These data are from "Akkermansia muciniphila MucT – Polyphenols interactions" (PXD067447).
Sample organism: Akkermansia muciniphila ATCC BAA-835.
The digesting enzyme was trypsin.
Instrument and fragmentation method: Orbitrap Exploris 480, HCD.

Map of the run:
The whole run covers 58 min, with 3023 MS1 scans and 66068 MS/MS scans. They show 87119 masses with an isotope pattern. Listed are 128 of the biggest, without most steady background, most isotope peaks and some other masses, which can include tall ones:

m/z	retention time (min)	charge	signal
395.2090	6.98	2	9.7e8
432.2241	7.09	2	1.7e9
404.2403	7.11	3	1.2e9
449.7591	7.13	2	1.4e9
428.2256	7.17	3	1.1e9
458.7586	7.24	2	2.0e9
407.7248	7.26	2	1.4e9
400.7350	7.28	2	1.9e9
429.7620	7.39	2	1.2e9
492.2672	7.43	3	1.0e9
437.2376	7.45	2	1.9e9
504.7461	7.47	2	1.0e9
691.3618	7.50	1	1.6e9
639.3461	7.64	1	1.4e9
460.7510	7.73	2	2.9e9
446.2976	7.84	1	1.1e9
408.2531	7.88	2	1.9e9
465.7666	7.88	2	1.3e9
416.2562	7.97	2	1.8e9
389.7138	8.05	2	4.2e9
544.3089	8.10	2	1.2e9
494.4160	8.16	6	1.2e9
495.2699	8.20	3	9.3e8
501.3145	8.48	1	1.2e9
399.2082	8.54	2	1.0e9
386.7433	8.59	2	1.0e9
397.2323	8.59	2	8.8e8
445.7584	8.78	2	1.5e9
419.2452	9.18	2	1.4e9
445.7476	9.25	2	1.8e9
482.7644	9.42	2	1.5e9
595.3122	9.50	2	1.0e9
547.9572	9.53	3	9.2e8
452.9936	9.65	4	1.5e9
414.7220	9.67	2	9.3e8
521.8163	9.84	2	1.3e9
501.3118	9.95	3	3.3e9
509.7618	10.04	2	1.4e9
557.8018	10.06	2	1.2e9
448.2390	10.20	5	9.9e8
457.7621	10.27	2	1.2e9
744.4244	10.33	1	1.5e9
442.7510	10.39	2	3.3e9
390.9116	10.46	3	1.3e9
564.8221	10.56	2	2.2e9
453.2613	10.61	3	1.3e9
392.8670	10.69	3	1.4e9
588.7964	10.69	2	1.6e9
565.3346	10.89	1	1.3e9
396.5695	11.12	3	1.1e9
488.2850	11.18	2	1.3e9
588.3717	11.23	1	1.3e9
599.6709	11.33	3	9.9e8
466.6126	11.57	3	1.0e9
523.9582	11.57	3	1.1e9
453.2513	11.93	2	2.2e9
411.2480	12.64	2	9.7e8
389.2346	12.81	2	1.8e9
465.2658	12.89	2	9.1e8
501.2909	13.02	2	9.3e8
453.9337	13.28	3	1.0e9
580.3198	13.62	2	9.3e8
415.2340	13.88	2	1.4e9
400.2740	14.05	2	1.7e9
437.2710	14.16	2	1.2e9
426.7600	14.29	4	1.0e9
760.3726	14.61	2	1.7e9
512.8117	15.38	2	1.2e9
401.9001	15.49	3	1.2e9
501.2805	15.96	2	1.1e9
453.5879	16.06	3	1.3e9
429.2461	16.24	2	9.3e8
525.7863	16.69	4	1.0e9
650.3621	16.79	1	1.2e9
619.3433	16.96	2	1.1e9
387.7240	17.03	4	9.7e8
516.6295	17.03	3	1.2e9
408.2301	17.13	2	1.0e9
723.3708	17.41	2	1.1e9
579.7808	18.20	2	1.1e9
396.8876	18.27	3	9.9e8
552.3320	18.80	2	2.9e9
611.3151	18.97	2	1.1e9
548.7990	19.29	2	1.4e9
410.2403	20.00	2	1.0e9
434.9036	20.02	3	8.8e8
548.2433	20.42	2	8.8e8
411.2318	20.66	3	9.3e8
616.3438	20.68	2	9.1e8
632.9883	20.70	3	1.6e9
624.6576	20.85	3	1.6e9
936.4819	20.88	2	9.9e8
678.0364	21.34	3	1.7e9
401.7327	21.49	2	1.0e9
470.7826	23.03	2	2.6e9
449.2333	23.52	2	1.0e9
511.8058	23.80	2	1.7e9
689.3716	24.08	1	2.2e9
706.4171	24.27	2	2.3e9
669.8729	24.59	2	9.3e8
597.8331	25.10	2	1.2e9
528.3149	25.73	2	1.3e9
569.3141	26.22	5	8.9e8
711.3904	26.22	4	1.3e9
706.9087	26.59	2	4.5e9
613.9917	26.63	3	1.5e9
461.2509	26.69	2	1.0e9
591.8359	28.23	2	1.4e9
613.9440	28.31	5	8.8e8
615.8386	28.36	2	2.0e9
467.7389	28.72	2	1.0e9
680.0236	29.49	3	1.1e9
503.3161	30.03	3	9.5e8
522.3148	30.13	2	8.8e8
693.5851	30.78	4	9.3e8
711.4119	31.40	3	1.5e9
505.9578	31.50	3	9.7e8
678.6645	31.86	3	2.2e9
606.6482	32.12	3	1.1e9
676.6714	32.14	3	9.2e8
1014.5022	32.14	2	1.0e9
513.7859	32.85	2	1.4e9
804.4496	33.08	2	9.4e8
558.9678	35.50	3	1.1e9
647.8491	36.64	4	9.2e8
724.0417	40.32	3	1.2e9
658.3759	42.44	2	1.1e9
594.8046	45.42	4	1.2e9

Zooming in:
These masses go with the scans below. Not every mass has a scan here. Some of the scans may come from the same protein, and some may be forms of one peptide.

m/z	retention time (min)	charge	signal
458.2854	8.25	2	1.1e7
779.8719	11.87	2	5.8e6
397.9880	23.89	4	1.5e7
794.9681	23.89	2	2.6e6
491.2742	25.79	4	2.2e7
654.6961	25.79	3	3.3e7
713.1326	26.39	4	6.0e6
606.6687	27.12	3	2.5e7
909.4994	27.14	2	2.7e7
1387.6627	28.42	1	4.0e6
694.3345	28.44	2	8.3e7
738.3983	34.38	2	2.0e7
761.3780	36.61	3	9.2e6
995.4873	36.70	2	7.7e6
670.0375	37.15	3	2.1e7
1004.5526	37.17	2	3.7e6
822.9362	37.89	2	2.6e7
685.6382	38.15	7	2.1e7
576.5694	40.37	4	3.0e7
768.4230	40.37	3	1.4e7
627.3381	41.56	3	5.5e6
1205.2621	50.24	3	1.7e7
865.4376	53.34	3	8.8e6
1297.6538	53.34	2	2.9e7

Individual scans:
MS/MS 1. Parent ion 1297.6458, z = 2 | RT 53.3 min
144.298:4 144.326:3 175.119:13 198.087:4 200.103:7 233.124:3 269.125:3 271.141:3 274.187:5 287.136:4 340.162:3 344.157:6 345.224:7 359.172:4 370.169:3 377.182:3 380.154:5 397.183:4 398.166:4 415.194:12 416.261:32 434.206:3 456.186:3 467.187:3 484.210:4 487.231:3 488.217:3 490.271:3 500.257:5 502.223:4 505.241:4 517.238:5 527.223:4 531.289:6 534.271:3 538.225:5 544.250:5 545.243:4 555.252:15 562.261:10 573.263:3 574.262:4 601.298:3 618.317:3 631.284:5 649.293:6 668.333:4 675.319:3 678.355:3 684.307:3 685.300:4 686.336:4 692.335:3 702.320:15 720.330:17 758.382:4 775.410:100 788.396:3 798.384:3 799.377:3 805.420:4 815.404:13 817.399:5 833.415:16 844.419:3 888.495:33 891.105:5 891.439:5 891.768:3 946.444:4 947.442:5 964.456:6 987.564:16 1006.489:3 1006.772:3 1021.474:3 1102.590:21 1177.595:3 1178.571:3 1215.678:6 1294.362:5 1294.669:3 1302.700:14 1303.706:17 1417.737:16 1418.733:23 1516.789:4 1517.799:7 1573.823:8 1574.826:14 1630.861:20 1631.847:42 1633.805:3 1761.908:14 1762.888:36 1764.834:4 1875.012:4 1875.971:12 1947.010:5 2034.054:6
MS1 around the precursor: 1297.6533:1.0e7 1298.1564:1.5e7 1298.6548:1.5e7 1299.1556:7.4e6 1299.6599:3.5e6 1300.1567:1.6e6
Fragment ions: 175.119 = y1, 274.187 = y2, 345.224 = y3, 416.261 = y4, 531.289 = y5, 678.355 = y6, 775.410 = y7, 888.495 = y8, 987.564 = y9, 1102.590 = y10, 1215.678 = y11, 1302.700 = y12, 1417.737 = y13, 1516.789 = y14, 1573.823 = y15, 1630.861 = y16, 344.157 = b4, 415.194 = b5, 562.261 = b6, 649.293 = b7, 720.330 = b8, 833.415 = b9, 964.456 = b10, 1021.474 = b11, 758.382 = y7-17, 198.087 = b3-18, 397.183 = b5-18, 398.166 = b5-17, 544.250 = b6-18, 631.284 = b7-18, 702.320 = b8-18, 815.404 = b9-18, 946.444 = b10-18, 534.271 = a6, 692.335 = a8, 805.420 = a9, 200.103 = int AQ, 269.125 = int SAQ-18, 271.141 = int AQA, 287.136 = int SAQ, 359.172 = int IMGG, 377.182 = int AFSA, 434.206 = int QAFS, 601.298 = int PFDAAV, 947.442 = b10-18 M+1, 1303.706 = y12 M+1, 1418.733 = y13 M+1, 1517.799 = y14 M+1, 1574.826 = y15 M+1
Proposed sequence: GSAQAFSAIMGGVDSIDVLPFDAAVR [very strong, 99%]

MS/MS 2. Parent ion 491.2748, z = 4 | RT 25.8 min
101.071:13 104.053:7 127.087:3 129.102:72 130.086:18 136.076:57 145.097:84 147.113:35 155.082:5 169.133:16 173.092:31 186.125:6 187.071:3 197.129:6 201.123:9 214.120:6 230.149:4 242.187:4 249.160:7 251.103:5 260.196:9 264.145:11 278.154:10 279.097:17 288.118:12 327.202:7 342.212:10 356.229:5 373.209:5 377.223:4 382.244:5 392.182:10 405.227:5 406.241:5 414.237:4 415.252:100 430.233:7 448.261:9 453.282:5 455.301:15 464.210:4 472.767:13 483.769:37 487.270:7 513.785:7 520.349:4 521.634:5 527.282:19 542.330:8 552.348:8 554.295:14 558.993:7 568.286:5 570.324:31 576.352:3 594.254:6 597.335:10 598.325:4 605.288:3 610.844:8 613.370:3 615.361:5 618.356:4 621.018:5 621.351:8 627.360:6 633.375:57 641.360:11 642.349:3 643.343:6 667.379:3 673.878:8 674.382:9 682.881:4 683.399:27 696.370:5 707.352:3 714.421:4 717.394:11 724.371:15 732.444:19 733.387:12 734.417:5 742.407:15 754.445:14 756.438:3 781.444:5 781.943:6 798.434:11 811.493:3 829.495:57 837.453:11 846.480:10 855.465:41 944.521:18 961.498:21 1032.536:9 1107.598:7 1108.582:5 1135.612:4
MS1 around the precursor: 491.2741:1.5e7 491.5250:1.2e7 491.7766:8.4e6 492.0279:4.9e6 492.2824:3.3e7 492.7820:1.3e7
Fragment ions: 147.113 = y1, 278.154 = y2, 377.223 = y3, 448.261 = y4, 576.352 = y5, 633.375 = y6, 732.444 = y7, 829.495 = y8, 415.252 = y8^2, 944.521 = y9, 472.767 = y9^2, 1107.598 = y10, 554.295 = y10^2, 610.844 = y11^2, 717.394 = y14^2, 781.444 = y15^2, 558.993 = y16^3, 597.335 = y17^3, 621.018 = y18^3, 173.092 = b2, 288.118 = b3, 643.343 = b7, 742.407 = b8, 129.102 = y1-18, 130.086 = y1-17, 155.082 = b2-18, 145.097 = a2, 169.133 = int PV-28, 186.125 = int KG, 187.071 = int AD, 197.129 = int PV, 214.120 = int GGV, 242.187 = int LK, 251.103 = int YD-28, 279.097 = int YD, 327.202 = int GGVL, 342.212 = int KGGV, 356.229 = int LKGG, 382.244 = int PVGK, 392.182 = int LYD, 414.237 = int DLKG, 453.282 = int PVGKA, 552.348 = int PVGKAV, 104.053 = immonium M, 136.076 = immonium Y, 621.351 = y18^3 M+1, 781.943 = y15^2 M+1
Proposed sequence: TADLKGGVLYDPVGKAVMK [very strong, 99%]

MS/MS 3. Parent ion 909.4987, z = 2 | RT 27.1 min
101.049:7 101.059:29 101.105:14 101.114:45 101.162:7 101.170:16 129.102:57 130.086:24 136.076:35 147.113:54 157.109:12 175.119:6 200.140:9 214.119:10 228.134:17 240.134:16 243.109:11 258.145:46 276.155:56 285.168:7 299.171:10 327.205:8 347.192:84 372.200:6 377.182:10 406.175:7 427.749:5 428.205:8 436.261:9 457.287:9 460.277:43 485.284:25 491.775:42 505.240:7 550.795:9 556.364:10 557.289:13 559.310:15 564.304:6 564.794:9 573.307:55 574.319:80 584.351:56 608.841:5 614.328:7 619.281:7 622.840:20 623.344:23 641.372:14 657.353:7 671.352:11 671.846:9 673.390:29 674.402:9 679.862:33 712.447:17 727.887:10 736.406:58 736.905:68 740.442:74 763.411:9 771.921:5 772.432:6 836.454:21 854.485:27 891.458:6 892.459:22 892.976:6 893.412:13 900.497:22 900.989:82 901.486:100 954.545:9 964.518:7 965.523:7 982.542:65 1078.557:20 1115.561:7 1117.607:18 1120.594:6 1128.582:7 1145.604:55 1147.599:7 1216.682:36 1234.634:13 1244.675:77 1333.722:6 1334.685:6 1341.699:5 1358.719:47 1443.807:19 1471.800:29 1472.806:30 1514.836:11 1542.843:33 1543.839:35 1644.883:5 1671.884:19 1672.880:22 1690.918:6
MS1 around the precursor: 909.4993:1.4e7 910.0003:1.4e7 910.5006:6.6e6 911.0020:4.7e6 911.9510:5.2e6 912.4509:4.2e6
Fragment ions: 147.113 = y1, 276.155 = y2, 347.192 = y3, 460.277 = y4, 574.319 = y5, 673.390 = y6, 836.454 = y7, 964.518 = y8, 1078.557 = y9, 1234.634 = y11, 1333.722 = y12, 285.168 = b2, 372.200 = b3, 485.284 = b4, 584.351 = b5, 641.372 = b6, 740.442 = b7, 854.485 = b8, 427.749 = b8^2, 982.542 = b9, 491.775 = b9^2, 1145.604 = b10, 573.307 = b10^2, 1244.675 = b11, 622.840 = b11^2, 1358.719 = b12, 679.862 = b12^2, 1471.800 = b13, 736.406 = b13^2, 1542.843 = b14, 771.921 = b14^2, 1671.884 = b15, 129.102 = y1-18, 130.086 = y1-17, 258.145 = y2-18, 557.289 = y5-17, 965.523 = b9-17, 1128.582 = b10-17, 564.304 = b10-18^2, 564.794 = b10-17^2, 614.328 = b11-17^2, 1341.699 = b12-17, 671.352 = b12-17^2, 727.887 = b13-17^2, 763.411 = b14-17^2, 457.287 = a4, 712.447 = a7, 954.545 = a9, 1117.607 = a10, 1216.682 = a11, 1443.807 = a13, 1514.836 = a14, 900.497 = prec-18^2, 900.989 = prec-17^2, 200.140 = int NL-28, 214.119 = int VN, 228.134 = int NL, 243.109 = int NQ, 299.171 = int NLA, 327.205 = int VNL, 377.182 = int YVN, 406.175 = int NQY, 505.240 = int VNQY, 136.076 = immonium Y, 623.344 = b11^2 M+1, 736.905 = b13^2 M+1, 901.486 = prec-17^2 M+1, 1472.806 = b13 M+1, 1543.839 = b14 M+1, 1672.880 = b15 M+1
Proposed sequence: RQSIVGVNQYVNLAEK [very strong, 99%]

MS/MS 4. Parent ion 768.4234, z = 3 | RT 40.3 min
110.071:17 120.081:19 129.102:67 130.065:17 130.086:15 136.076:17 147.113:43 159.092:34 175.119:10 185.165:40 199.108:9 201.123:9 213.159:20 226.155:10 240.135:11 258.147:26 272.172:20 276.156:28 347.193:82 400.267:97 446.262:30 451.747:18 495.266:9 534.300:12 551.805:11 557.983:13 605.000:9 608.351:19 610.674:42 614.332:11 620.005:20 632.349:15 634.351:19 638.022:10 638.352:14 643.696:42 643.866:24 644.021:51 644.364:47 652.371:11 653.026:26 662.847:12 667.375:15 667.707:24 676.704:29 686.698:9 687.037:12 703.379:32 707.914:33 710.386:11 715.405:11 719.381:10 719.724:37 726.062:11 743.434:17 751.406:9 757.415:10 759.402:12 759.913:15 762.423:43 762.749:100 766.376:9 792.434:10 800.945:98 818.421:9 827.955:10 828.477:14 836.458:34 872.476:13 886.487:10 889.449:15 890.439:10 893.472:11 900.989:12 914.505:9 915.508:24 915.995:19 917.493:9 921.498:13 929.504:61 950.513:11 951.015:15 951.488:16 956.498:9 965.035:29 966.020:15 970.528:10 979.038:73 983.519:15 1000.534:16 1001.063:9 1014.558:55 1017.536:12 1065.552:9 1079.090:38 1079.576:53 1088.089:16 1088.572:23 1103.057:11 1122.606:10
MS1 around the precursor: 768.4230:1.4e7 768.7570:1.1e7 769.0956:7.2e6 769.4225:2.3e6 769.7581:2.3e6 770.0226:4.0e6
Fragment ions: 147.113 = y1, 276.156 = y2, 347.193 = y3, 446.262 = y4, 632.349 = y5, 703.379 = y6, 889.449 = y8, 1017.536 = y9, 1088.572 = y10, 917.493 = y16^2, 451.747 = b7^2, 495.266 = b8^2, 551.805 = b9^2, 608.351 = b10^2, 643.866 = b11^2, 707.914 = b12^2, 743.434 = b13^2, 800.945 = b14^2, 836.458 = b15^2, 929.504 = b16^2, 979.038 = b17^2, 1014.558 = b18^2, 1079.090 = b19^2, 129.102 = y1-18, 130.086 = y1-17, 258.147 = y2-18, 614.332 = y5-18, 792.434 = b14-17^2, 827.955 = b15-17^2, 970.528 = b17-17^2, 762.423 = prec-18^3, 762.749 = prec-17^3, 201.123 = int SL, 120.081 = immonium F, 159.092 = immonium W
Proposed sequence: RLAERFESLLAKADAWVAEK [very strong, 99%]

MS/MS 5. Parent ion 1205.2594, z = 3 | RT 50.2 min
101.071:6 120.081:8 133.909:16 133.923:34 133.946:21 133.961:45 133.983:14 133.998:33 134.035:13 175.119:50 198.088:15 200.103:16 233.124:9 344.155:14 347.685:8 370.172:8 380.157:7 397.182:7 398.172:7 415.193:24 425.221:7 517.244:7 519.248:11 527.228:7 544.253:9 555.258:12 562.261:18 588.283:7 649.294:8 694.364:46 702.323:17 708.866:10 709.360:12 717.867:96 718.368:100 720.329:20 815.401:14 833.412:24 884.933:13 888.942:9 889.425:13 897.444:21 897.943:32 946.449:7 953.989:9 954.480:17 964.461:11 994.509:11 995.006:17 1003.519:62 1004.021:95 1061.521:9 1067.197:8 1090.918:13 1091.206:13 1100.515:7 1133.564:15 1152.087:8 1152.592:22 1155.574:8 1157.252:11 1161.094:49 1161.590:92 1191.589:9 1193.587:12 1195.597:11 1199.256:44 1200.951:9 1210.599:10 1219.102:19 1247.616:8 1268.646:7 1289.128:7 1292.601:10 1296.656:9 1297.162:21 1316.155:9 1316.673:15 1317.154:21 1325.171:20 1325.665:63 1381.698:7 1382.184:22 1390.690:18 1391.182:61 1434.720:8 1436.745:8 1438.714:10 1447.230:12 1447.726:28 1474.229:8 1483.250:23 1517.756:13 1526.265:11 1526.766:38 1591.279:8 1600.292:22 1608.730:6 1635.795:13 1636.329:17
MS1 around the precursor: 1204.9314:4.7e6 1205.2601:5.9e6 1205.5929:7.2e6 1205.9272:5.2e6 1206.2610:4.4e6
Fragment ions: no assignments
Proposed sequence: no peptide assigned

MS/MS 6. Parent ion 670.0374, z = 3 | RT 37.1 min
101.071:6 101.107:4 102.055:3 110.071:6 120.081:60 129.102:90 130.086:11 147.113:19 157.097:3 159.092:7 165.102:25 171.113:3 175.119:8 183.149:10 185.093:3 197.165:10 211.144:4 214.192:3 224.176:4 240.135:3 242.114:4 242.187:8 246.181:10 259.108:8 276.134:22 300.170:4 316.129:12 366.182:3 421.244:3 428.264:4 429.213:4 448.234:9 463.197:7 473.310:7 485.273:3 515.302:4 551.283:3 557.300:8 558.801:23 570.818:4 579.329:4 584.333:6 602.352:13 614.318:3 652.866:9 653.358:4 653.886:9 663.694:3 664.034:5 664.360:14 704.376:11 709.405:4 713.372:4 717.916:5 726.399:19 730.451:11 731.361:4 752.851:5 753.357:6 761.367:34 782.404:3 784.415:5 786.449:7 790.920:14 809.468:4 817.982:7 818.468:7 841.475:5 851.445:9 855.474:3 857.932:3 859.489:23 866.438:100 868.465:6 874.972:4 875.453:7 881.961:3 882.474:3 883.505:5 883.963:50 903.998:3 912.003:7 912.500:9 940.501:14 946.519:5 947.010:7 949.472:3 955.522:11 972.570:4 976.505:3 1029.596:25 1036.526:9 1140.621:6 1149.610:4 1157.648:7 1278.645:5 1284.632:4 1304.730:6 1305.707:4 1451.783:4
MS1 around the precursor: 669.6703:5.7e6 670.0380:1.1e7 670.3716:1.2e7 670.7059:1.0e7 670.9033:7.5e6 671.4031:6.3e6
Fragment ions: 147.113 = y1, 246.181 = y2, 473.310 = y5, 602.352 = y6, 730.451 = y7, 859.489 = y8, 972.570 = y9, 1029.596 = y10, 515.302 = y10^2, 1157.648 = y11, 579.329 = y11^2, 1304.730 = y12, 652.866 = y12^2, 1451.783 = y13, 726.399 = y13^2, 790.920 = y14^2, 883.963 = y15^2, 940.501 = y16^2, 242.187 = b2, 428.264 = b3, 704.376 = b5, 851.445 = b6, 1036.526 = b8, 1149.610 = b9, 1278.645 = b10, 881.961 = b15^2, 129.102 = y1-18, 130.086 = y1-17, 584.333 = y6-18, 841.475 = y8-18, 421.244 = y8-18^2, 1140.621 = y11-17, 570.818 = y11-17^2, 782.404 = y14-17^2, 875.453 = y15-17^2, 224.176 = b2-18, 101.107 = a1, 214.192 = a2, 664.034 = prec-18^3, 664.360 = prec-17^3, 171.113 = int GI, 276.134 = int FQ, 300.170 = int IW, 316.129 = int WE, 429.213 = int IWE, 463.197 = int WEF, 101.071 = immonium Q, 102.055 = immonium E, 120.081 = immonium F, 159.092 = immonium W
Proposed sequence: KIWEFFQGIEKEGGIVK [very strong, 99%]

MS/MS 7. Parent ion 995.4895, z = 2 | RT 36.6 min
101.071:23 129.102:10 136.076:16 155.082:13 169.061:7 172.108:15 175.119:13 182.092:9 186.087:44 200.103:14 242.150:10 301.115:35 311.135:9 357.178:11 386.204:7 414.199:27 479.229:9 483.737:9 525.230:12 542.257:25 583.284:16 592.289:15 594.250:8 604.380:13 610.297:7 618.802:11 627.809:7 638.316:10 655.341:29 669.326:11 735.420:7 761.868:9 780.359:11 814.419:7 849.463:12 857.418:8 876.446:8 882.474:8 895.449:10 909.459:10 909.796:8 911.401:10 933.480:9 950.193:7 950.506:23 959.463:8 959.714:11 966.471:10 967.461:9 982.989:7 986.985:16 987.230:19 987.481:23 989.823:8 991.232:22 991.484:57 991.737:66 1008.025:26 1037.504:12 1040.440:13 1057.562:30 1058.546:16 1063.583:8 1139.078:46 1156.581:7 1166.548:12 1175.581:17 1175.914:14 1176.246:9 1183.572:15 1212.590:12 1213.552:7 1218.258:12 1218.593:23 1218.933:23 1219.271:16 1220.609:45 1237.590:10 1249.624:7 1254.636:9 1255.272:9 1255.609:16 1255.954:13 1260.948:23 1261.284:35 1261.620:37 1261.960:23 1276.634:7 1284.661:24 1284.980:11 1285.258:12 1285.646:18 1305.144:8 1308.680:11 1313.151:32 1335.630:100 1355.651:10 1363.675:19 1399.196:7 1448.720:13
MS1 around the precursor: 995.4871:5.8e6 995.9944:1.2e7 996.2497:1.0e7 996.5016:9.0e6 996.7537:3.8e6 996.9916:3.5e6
Fragment ions: 479.229 = y4, 594.250 = y5, 780.359 = y7, 911.401 = y8, 1040.440 = y9, 1335.630 = y12, 1448.720 = y13, 186.087 = b2, 301.115 = b3, 414.199 = b4, 542.257 = b5, 655.341 = b6, 129.102 = y1-18, 169.061 = b2-17, 525.230 = b5-17, 638.316 = b6-17, 386.204 = a4, 357.178 = int DIQ, 101.071 = immonium Q
Proposed sequence: NADIQLPVVEMSVDSAC(+71.04)K [moderate, 70%]

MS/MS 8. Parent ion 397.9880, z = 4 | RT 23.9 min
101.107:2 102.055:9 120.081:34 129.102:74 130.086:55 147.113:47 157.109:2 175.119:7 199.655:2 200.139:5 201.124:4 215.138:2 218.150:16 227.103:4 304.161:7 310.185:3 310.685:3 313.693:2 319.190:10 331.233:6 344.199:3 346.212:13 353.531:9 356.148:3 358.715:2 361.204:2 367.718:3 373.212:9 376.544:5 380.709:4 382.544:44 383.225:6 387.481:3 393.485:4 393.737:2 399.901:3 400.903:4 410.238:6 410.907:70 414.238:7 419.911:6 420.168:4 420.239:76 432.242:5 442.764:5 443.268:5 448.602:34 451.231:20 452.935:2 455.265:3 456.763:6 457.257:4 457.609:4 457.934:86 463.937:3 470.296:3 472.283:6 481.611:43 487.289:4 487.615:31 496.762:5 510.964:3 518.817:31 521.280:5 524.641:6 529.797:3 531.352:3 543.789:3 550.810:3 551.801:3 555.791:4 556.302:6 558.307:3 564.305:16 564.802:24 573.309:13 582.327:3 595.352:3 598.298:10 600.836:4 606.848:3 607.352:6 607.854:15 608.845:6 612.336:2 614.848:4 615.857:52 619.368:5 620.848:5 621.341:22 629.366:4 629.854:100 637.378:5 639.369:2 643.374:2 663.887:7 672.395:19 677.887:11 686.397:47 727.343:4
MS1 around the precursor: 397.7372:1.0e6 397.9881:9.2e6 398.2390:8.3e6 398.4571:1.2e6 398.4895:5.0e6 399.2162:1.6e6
Fragment ions: 147.113 = y1, 218.150 = y2, 331.233 = y3, 531.352 = y5, 582.327 = y10^2, 157.109 = b2^2, 313.693 = b5^2, 529.797 = b8^2, 353.531 = b8^3, 573.309 = b9^2, 382.544 = b9^3, 629.854 = b10^2, 420.239 = b10^3, 686.397 = b11^2, 457.934 = b11^3, 481.611 = b12^3, 129.102 = y1-18, 130.086 = y1-17, 200.139 = y2-18, 201.124 = y2-17, 643.374 = y6-17, 383.225 = b6-17^2, 456.763 = b7-17^2, 521.280 = b8-17^2, 564.305 = b9-18^2, 564.802 = b9-17^2, 620.848 = b10-18^2, 621.341 = b10-17^2, 677.887 = b11-17^2, 393.485 = prec-18^4, 393.737 = prec-17^4, 101.107 = immonium K, 102.055 = immonium E, 120.081 = immonium F
Proposed sequence: RRLAERFESLLAK [very strong, 99%]
Another precursor seems to contribute: KRPAPSPEEFFER (4+, m/z 398.21): 175.119 = y1, 304.161 = y2, 451.231 = y3, 598.298 = y4, 637.378 = b6, 727.343 = y5

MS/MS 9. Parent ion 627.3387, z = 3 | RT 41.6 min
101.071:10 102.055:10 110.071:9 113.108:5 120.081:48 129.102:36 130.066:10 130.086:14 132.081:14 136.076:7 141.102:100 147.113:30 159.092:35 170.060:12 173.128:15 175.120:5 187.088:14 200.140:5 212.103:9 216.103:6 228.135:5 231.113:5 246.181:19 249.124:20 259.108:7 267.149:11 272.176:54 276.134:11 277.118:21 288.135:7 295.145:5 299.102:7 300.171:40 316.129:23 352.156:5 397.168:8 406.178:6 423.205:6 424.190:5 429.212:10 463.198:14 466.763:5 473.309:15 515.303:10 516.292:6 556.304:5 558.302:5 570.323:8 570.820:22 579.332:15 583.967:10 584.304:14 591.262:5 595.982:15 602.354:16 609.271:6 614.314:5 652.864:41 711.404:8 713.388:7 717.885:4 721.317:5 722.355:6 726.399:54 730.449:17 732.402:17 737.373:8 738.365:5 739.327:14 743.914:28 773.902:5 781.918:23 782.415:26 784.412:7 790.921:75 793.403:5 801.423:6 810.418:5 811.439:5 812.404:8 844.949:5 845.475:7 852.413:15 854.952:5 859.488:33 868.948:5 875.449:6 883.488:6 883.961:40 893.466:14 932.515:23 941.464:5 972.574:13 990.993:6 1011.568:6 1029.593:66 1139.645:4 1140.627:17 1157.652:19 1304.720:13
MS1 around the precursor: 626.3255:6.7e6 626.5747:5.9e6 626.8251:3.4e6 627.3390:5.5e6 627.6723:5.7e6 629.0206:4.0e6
Compared with scan 6, this peptide measures about 128.10 Da lighter. Recurring here: scan 6's y10^2, y11, y11^2, y12, y12^2, y13^2, y14^2 and y15^2. Moved by the same mass: scan 6's b3 to 300.171 (b2 here).
Fragment ions: 147.113 = y1, 246.181 = y2, 473.309 = y5, 602.354 = y6, 730.449 = y7, 859.488 = y8, 972.574 = y9, 1029.593 = y10, 515.303 = y10^2, 1157.652 = y11, 579.332 = y11^2, 1304.720 = y12, 652.864 = y12^2, 726.399 = y13^2, 790.921 = y14^2, 883.961 = y15^2, 300.171 = b2, 429.212 = b3, 129.102 = y1-18, 130.086 = y1-17, 1139.645 = y11-18, 1140.627 = y11-17, 570.323 = y11-18^2, 570.820 = y11-17^2, 717.885 = y13-17^2, 781.918 = y14-18^2, 875.449 = y15-17^2, 272.176 = a2, 228.135 = int GGI, 249.124 = int EF-28, 259.108 = int EF-18, 267.149 = int FF-28, 276.134 = int FQ, 277.118 = int EF, 288.135 = int WE-28, 295.145 = int FF, 316.129 = int WE, 423.205 = int FFQ, 463.198 = int WEF, 101.071 = immonium Q, 102.055 = immonium E, 120.081 = immonium F, 159.092 = immonium W, 782.415 = y14-18^2 M+1
Proposed sequence: IWEFFQGIEKEGGIVK [very strong, 99%]

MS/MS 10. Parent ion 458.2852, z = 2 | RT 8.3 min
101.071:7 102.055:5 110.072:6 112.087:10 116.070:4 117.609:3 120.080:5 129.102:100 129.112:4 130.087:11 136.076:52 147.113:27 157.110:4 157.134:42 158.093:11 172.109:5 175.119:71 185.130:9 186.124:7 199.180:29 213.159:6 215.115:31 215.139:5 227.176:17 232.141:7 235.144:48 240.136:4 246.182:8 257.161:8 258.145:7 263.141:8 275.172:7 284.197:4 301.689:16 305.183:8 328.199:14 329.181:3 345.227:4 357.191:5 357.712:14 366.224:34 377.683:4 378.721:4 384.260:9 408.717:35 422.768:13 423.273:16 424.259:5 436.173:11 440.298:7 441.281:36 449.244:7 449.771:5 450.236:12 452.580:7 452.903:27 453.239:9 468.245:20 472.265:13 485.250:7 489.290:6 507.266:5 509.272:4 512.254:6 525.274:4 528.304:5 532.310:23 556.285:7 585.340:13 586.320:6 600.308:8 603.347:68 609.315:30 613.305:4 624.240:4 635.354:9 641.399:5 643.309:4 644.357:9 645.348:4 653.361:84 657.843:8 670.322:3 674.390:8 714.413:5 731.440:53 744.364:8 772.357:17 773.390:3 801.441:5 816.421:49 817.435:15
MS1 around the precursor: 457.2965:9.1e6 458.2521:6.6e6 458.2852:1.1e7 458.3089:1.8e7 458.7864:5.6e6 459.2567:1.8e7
Fragment ions: 147.113 = y1, 275.172 = y2, 532.310 = y5, 603.347 = y6, 731.440 = y7, 366.224 = y7^2, 422.768 = y8^2, 185.130 = b2, 384.260 = b4, 441.281 = b5, 641.399 = b7, 129.102 = y1-18, 130.087 = y1-17, 257.161 = y2-18, 258.145 = y2-17, 585.340 = y6-18, 586.320 = y6-17, 714.413 = y7-17, 357.712 = y7-17^2, 423.273 = b5-18, 424.259 = b5-17, 157.134 = a2, 449.771 = prec-17^2, 329.181 = int SIQ, 101.071 = immonium Q
Proposed sequence: ALKAGSIQK [very strong, 99%]

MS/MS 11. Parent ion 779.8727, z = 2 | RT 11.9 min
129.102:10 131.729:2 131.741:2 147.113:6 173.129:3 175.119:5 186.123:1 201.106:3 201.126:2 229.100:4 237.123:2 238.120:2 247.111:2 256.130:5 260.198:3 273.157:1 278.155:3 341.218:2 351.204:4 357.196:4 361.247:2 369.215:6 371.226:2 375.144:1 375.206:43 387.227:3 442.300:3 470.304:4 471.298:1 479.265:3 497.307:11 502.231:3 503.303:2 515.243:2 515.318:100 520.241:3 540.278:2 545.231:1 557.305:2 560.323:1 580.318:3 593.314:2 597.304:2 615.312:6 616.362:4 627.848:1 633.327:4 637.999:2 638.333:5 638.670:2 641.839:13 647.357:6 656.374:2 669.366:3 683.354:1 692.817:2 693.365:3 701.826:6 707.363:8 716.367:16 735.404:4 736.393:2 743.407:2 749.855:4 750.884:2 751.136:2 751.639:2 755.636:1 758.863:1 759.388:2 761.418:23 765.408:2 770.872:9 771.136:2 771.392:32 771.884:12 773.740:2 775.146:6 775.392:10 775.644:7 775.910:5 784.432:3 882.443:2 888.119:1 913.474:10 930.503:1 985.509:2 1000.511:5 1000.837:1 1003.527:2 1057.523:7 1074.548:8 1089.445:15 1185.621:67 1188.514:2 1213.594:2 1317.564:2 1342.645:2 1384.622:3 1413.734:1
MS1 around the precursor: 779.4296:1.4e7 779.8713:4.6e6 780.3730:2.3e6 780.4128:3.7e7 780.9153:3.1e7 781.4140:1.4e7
Fragment ions: no assignments
Proposed sequence: no confident match

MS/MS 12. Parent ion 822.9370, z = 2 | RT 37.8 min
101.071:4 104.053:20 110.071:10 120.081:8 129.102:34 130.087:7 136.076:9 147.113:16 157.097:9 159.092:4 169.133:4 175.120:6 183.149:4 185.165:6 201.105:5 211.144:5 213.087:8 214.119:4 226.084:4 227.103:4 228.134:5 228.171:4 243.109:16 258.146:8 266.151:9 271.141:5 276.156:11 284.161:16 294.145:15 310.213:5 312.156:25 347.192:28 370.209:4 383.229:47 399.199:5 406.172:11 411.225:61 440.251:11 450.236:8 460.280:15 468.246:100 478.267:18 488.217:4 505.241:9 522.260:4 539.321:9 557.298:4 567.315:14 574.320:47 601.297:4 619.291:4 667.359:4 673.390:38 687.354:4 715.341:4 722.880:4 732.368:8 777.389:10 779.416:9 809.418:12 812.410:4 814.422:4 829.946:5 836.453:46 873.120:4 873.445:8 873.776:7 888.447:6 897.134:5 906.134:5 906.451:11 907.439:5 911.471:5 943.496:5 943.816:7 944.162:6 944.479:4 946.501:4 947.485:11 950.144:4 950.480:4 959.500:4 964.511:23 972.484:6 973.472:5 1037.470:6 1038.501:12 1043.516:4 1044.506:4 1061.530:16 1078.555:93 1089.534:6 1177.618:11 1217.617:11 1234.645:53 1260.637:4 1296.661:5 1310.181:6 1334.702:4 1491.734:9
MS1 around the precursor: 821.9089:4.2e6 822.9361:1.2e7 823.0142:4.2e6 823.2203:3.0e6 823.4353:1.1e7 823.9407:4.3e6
Against scan 3, the neutral mass is about 173.12 Da lighter. Recurring here: scan 3's y3, y4, y5, y6, y7, y8, y9 and y11. Moved by the same mass: scan 3's b4 to 312.156 (b3 here), b5 to 411.225 (b4 here), b6 to 468.246 (b5 here), b7 to 567.315 (b6 here), b9 to 809.418 (b8 here).
Fragment ions: 147.113 = y1, 276.156 = y2, 347.192 = y3, 460.280 = y4, 574.320 = y5, 673.390 = y6, 836.453 = y7, 964.511 = y8, 1078.555 = y9, 1177.618 = y10, 1234.645 = y11, 667.359 = y12^2, 312.156 = b3, 411.225 = b4, 468.246 = b5, 567.315 = b6, 809.418 = b8, 972.484 = b9, 129.102 = y1-18, 130.087 = y1-17, 258.146 = y2-18, 557.298 = y5-17, 946.501 = y8-18, 947.485 = y8-17, 1061.530 = y9-17, 1217.617 = y11-17, 294.145 = b3-18, 450.236 = b5-18, 284.161 = a3, 383.229 = a4, 440.251 = a5, 539.321 = a6, 944.479 = a9, 814.422 = prec-17^2, 157.097 = int VG, 214.119 = int VN, 228.134 = int NL, 243.109 = int NQ, 271.141 = int GVN, 370.209 = int VGVN, 399.199 = int GVNQ, 406.172 = int NQY, 505.241 = int VNQY, 101.071 = immonium Q, 136.076 = immonium Y
Proposed sequence: (-17.03)-QSIVGVNQYVNLAEK [very strong, 99%]

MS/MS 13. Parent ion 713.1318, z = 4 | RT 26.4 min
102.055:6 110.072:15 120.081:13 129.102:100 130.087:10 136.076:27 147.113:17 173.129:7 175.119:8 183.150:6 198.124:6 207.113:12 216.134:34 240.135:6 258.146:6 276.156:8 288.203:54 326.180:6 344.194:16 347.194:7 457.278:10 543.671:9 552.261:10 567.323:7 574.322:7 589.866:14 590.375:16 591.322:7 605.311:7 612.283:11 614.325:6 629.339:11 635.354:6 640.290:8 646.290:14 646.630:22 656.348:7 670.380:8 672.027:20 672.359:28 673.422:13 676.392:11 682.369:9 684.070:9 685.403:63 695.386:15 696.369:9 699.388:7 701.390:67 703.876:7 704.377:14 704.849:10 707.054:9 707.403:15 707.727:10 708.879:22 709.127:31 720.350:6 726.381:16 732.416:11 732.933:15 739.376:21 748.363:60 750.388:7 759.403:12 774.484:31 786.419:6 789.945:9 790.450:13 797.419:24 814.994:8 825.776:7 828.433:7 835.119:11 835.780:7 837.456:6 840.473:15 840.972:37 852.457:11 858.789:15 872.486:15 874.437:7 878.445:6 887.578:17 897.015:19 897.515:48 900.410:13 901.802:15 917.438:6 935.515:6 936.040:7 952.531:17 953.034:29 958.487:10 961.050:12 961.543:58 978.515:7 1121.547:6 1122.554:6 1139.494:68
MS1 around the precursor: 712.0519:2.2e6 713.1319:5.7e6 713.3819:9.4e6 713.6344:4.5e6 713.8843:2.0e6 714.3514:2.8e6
Against scan 3, the neutral mass is about 1031.52 Da heavier. The peaks in common include that scan's y1, y2, y3 and y5.
Fragment ions: 147.113 = y1, 276.156 = y2, 347.194 = y3, 574.322 = y5, 701.390 = y18^3, 748.363 = b6, 591.322 = b15^3, 629.339 = b16^3, 672.027 = b17^3, 726.381 = b18^3, 759.403 = b19^3, 797.419 = b20^3, 835.119 = b21^3, 858.789 = b22^3, 901.802 = b23^3, 129.102 = y1-18, 130.087 = y1-17, 258.146 = y2-18, 750.388 = b12-17^2, 828.433 = b14-17^2, 708.879 = prec-17^4, 102.055 = immonium E, 136.076 = immonium Y, 672.359 = b17^3 M+1, 709.127 = prec-17^4 M+1
Proposed sequence: RYELADQRRQSIVGVNQYVNLAEK [strong, 90%]

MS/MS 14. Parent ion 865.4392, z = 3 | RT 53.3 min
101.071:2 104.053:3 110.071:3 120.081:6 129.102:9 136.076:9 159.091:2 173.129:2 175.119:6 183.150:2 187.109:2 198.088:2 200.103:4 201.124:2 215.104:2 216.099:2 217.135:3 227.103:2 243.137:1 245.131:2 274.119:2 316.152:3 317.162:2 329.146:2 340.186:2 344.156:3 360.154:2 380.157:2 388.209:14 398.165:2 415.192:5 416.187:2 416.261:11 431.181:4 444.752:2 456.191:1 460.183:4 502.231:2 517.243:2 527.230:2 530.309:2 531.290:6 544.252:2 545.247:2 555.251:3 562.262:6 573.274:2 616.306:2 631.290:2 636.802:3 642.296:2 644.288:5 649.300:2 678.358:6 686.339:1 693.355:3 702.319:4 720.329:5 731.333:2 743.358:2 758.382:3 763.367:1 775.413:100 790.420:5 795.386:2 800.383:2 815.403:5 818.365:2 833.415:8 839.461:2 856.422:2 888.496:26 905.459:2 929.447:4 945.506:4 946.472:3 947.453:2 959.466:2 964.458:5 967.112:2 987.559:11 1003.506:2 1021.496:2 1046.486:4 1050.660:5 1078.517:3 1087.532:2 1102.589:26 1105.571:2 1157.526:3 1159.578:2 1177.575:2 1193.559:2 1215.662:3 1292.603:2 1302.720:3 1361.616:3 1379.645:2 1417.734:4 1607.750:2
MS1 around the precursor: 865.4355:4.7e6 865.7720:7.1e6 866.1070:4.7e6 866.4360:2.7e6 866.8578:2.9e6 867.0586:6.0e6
Same neutral mass as scan 1, at another charge and at about the same time. Shared peaks include scan 1's y6, y7, y8, y9, y10, y11, y12 and y13.
Fragment ions: 175.119 = y1, 416.261 = y4, 531.290 = y5, 678.358 = y6, 775.413 = y7, 388.209 = y7^2, 888.496 = y8, 444.752 = y8^2, 987.559 = y9, 1102.589 = y10, 1215.662 = y11, 1302.720 = y12, 1417.734 = y13, 216.099 = b3, 344.156 = b4, 415.192 = b5, 562.262 = b6, 649.300 = b7, 720.329 = b8, 833.415 = b9, 964.458 = b10, 1021.496 = b11, 1078.517 = b12, 1177.575 = b13, 1292.603 = b14, 1379.645 = b15, 1607.750 = b17, 758.382 = y7-17, 198.088 = b3-18, 398.165 = b5-17, 544.252 = b6-18, 631.290 = b7-18, 702.319 = b8-18, 815.403 = b9-18, 1159.578 = b13-18, 1361.616 = b15-18, 173.129 = int SI-28, 187.109 = int VD-28, 200.103 = int AQ, 201.124 = int SI, 215.104 = int VD, 245.131 = int IM, 316.152 = int DSI, 329.146 = int GGVD, 360.154 = int PFD, 431.181 = int DSID, 502.231 = int PFDAA, 101.071 = immonium Q, 104.053 = immonium M, 120.081 = immonium F
Proposed sequence: GSAQAFSAIMGGVDSIDVLPFDAAVR [very strong, 99%]

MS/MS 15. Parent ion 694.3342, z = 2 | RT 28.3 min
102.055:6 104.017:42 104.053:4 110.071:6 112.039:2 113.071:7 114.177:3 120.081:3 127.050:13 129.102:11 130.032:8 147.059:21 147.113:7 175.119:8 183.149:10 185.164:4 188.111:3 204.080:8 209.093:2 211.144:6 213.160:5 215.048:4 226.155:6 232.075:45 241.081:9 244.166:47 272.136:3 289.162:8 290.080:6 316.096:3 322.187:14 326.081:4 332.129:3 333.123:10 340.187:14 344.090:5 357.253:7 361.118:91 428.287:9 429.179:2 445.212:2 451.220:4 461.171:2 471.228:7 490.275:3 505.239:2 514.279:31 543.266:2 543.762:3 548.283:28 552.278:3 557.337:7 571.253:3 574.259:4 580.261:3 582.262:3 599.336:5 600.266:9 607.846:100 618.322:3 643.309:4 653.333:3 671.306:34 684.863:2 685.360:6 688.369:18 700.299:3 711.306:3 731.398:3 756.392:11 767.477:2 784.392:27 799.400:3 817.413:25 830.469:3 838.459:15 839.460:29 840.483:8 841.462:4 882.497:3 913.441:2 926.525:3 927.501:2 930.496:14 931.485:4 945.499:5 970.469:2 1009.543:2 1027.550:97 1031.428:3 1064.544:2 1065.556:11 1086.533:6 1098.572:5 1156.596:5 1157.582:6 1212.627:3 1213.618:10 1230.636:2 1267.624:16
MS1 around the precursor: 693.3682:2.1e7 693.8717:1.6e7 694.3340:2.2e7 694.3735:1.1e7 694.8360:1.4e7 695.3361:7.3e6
Fragment ions: 147.113 = y1, 244.166 = y2, 357.253 = y3, 428.287 = y4, 688.369 = y6, 817.413 = y7, 930.496 = y8, 1027.550 = y9, 514.279 = y9^2, 1156.596 = y10, 1213.618 = y11, 232.075 = b2, 361.118 = b3, 571.253 = b5, 700.299 = b6, 129.102 = y1-18, 226.155 = y2-18, 799.400 = y7-18, 1009.543 = y9-18, 147.059 = a1, 204.080 = a2, 333.123 = a3, 183.149 = int PL-28, 211.144 = int PL, 332.129 = int MEA, 340.187 = int EPL, 445.212 = int MEAL, 461.171 = int EMEA, 471.228 = int PLEM, 600.266 = int PLEME, 671.306 = int PLEMEA, 102.055 = immonium E, 104.053 = immonium M
Proposed sequence: C(+71.04)GEPLEMEALPK [strong, 90%]

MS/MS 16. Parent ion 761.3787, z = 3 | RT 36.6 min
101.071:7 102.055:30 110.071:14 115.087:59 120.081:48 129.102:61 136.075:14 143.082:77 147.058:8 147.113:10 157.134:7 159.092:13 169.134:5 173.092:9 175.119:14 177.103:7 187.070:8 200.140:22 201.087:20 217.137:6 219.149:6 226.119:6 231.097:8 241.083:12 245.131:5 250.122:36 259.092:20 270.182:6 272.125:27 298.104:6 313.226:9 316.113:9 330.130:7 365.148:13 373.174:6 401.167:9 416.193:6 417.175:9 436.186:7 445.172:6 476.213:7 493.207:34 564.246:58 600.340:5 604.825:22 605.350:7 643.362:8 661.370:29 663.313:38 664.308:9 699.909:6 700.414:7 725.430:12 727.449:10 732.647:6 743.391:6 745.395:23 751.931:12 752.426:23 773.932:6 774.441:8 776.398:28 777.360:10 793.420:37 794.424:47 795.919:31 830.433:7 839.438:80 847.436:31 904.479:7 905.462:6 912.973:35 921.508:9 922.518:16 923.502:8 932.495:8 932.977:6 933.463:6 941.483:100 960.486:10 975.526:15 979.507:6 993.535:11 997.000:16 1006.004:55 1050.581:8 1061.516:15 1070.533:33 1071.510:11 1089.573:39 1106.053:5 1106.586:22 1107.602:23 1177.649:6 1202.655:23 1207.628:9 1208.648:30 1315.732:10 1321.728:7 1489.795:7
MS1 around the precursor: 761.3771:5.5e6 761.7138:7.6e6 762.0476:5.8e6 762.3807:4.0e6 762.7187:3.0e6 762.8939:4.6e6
Fragment ions: 147.113 = y1, 250.122 = y2, 365.148 = y3, 436.186 = y4, 493.207 = y5, 564.246 = y6, 663.313 = y7, 776.398 = y8, 847.436 = y9, 975.526 = y10, 1089.573 = y11, 1202.655 = y12, 1315.732 = y13, 1489.795 = y14, 745.395 = y14^2, 795.919 = y15^2, 839.438 = y16^2, 912.973 = y17^2, 941.483 = y18^2, 1006.004 = y19^2, 1070.533 = y20^2, 1106.053 = y21^2, 143.082 = b2, 272.125 = b3, 401.167 = b4, 129.102 = y1-18, 830.433 = y16-18^2, 932.977 = y18-17^2, 997.000 = y19-18^2, 1061.516 = y20-18^2, 115.087 = a2, 373.174 = a4, 173.092 = int AE-28, 187.070 = int EG, 200.140 = int KA, 201.087 = int AE, 231.097 = int EE-28, 241.083 = int EE-18, 259.092 = int EE, 298.104 = int EEG-18, 313.226 = int KAL, 316.113 = int EEG, 330.130 = int AEE, 102.055 = immonium E, 120.081 = immonium F
Proposed sequence: AAEEGFSTC(+71.04)LINKALVAGADCK [strong, 90%]

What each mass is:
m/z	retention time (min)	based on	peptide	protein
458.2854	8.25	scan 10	ALKAGSIQK	Methylmalonyl-CoA mutase (B2UNS9)
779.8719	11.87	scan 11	unlabelled	-
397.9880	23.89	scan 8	RRLAERFESLLAK	Methylmalonyl-CoA mutase (B2UNS9)
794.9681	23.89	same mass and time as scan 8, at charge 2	RRLAERFESLLAK	Methylmalonyl-CoA mutase (B2UNS9)
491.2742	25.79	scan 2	TADLKGGVLYDPVGKAVMK	Methylmalonyl-CoA mutase (B2UNS9)
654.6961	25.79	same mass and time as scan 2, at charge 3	TADLKGGVLYDPVGKAVMK	Methylmalonyl-CoA mutase (B2UNS9)
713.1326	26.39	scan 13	RYELADQRRQSIVGVNQYVNLAEK	Methylmalonyl-CoA mutase (B2UNS9)
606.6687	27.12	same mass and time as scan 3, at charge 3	RQSIVGVNQYVNLAEK	Methylmalonyl-CoA mutase (B2UNS9)
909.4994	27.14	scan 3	RQSIVGVNQYVNLAEK	Methylmalonyl-CoA mutase (B2UNS9)
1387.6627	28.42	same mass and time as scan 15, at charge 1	C(+71.04)GEPLEMEALPK	Methylmalonyl-CoA mutase (B2UNS9)
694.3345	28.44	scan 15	C(+71.04)GEPLEMEALPK	Methylmalonyl-CoA mutase (B2UNS9)
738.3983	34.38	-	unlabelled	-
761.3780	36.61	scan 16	AAEEGFSTC(+71.04)LINKALVAGADCK	Methylmalonyl-CoA mutase (B2UNS9)
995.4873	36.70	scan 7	NADIQLPVVEMSVDSAC(+71.04)K (uncertain)	Methylmalonyl-CoA mutase (B2UNS9), if the peptide is right
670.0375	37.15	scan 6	KIWEFFQGIEKEGGIVK	Methylmalonyl-CoA mutase (B2UNS9)
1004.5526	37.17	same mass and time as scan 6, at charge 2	KIWEFFQGIEKEGGIVK	Methylmalonyl-CoA mutase (B2UNS9)
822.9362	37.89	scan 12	(-17.03)-QSIVGVNQYVNLAEK	Methylmalonyl-CoA mutase (B2UNS9)
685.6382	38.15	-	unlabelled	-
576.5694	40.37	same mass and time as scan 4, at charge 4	RLAERFESLLAKADAWVAEK	Methylmalonyl-CoA mutase (B2UNS9)
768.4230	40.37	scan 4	RLAERFESLLAKADAWVAEK	Methylmalonyl-CoA mutase (B2UNS9)
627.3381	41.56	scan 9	IWEFFQGIEKEGGIVK	Methylmalonyl-CoA mutase (B2UNS9)
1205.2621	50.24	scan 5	unlabelled	-
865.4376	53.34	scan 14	GSAQAFSAIMGGVDSIDVLPFDAAVR	Methylmalonyl-CoA mutase (B2UNS9)
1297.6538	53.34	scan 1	GSAQAFSAIMGGVDSIDVLPFDAAVR	Methylmalonyl-CoA mutase (B2UNS9)

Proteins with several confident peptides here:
- Scans 1, 2, 3, 4, 6, 8, 9, 10, 12, 13, 14, 15 and 16: 12 peptides of Methylmalonyl-CoA mutase (Amuc_1984, B2UNS9). These scans cover residues 174-192, 334-359, 405-430, 439-462 and 501-555 of its 684 residues. Scan 7 may belong here too.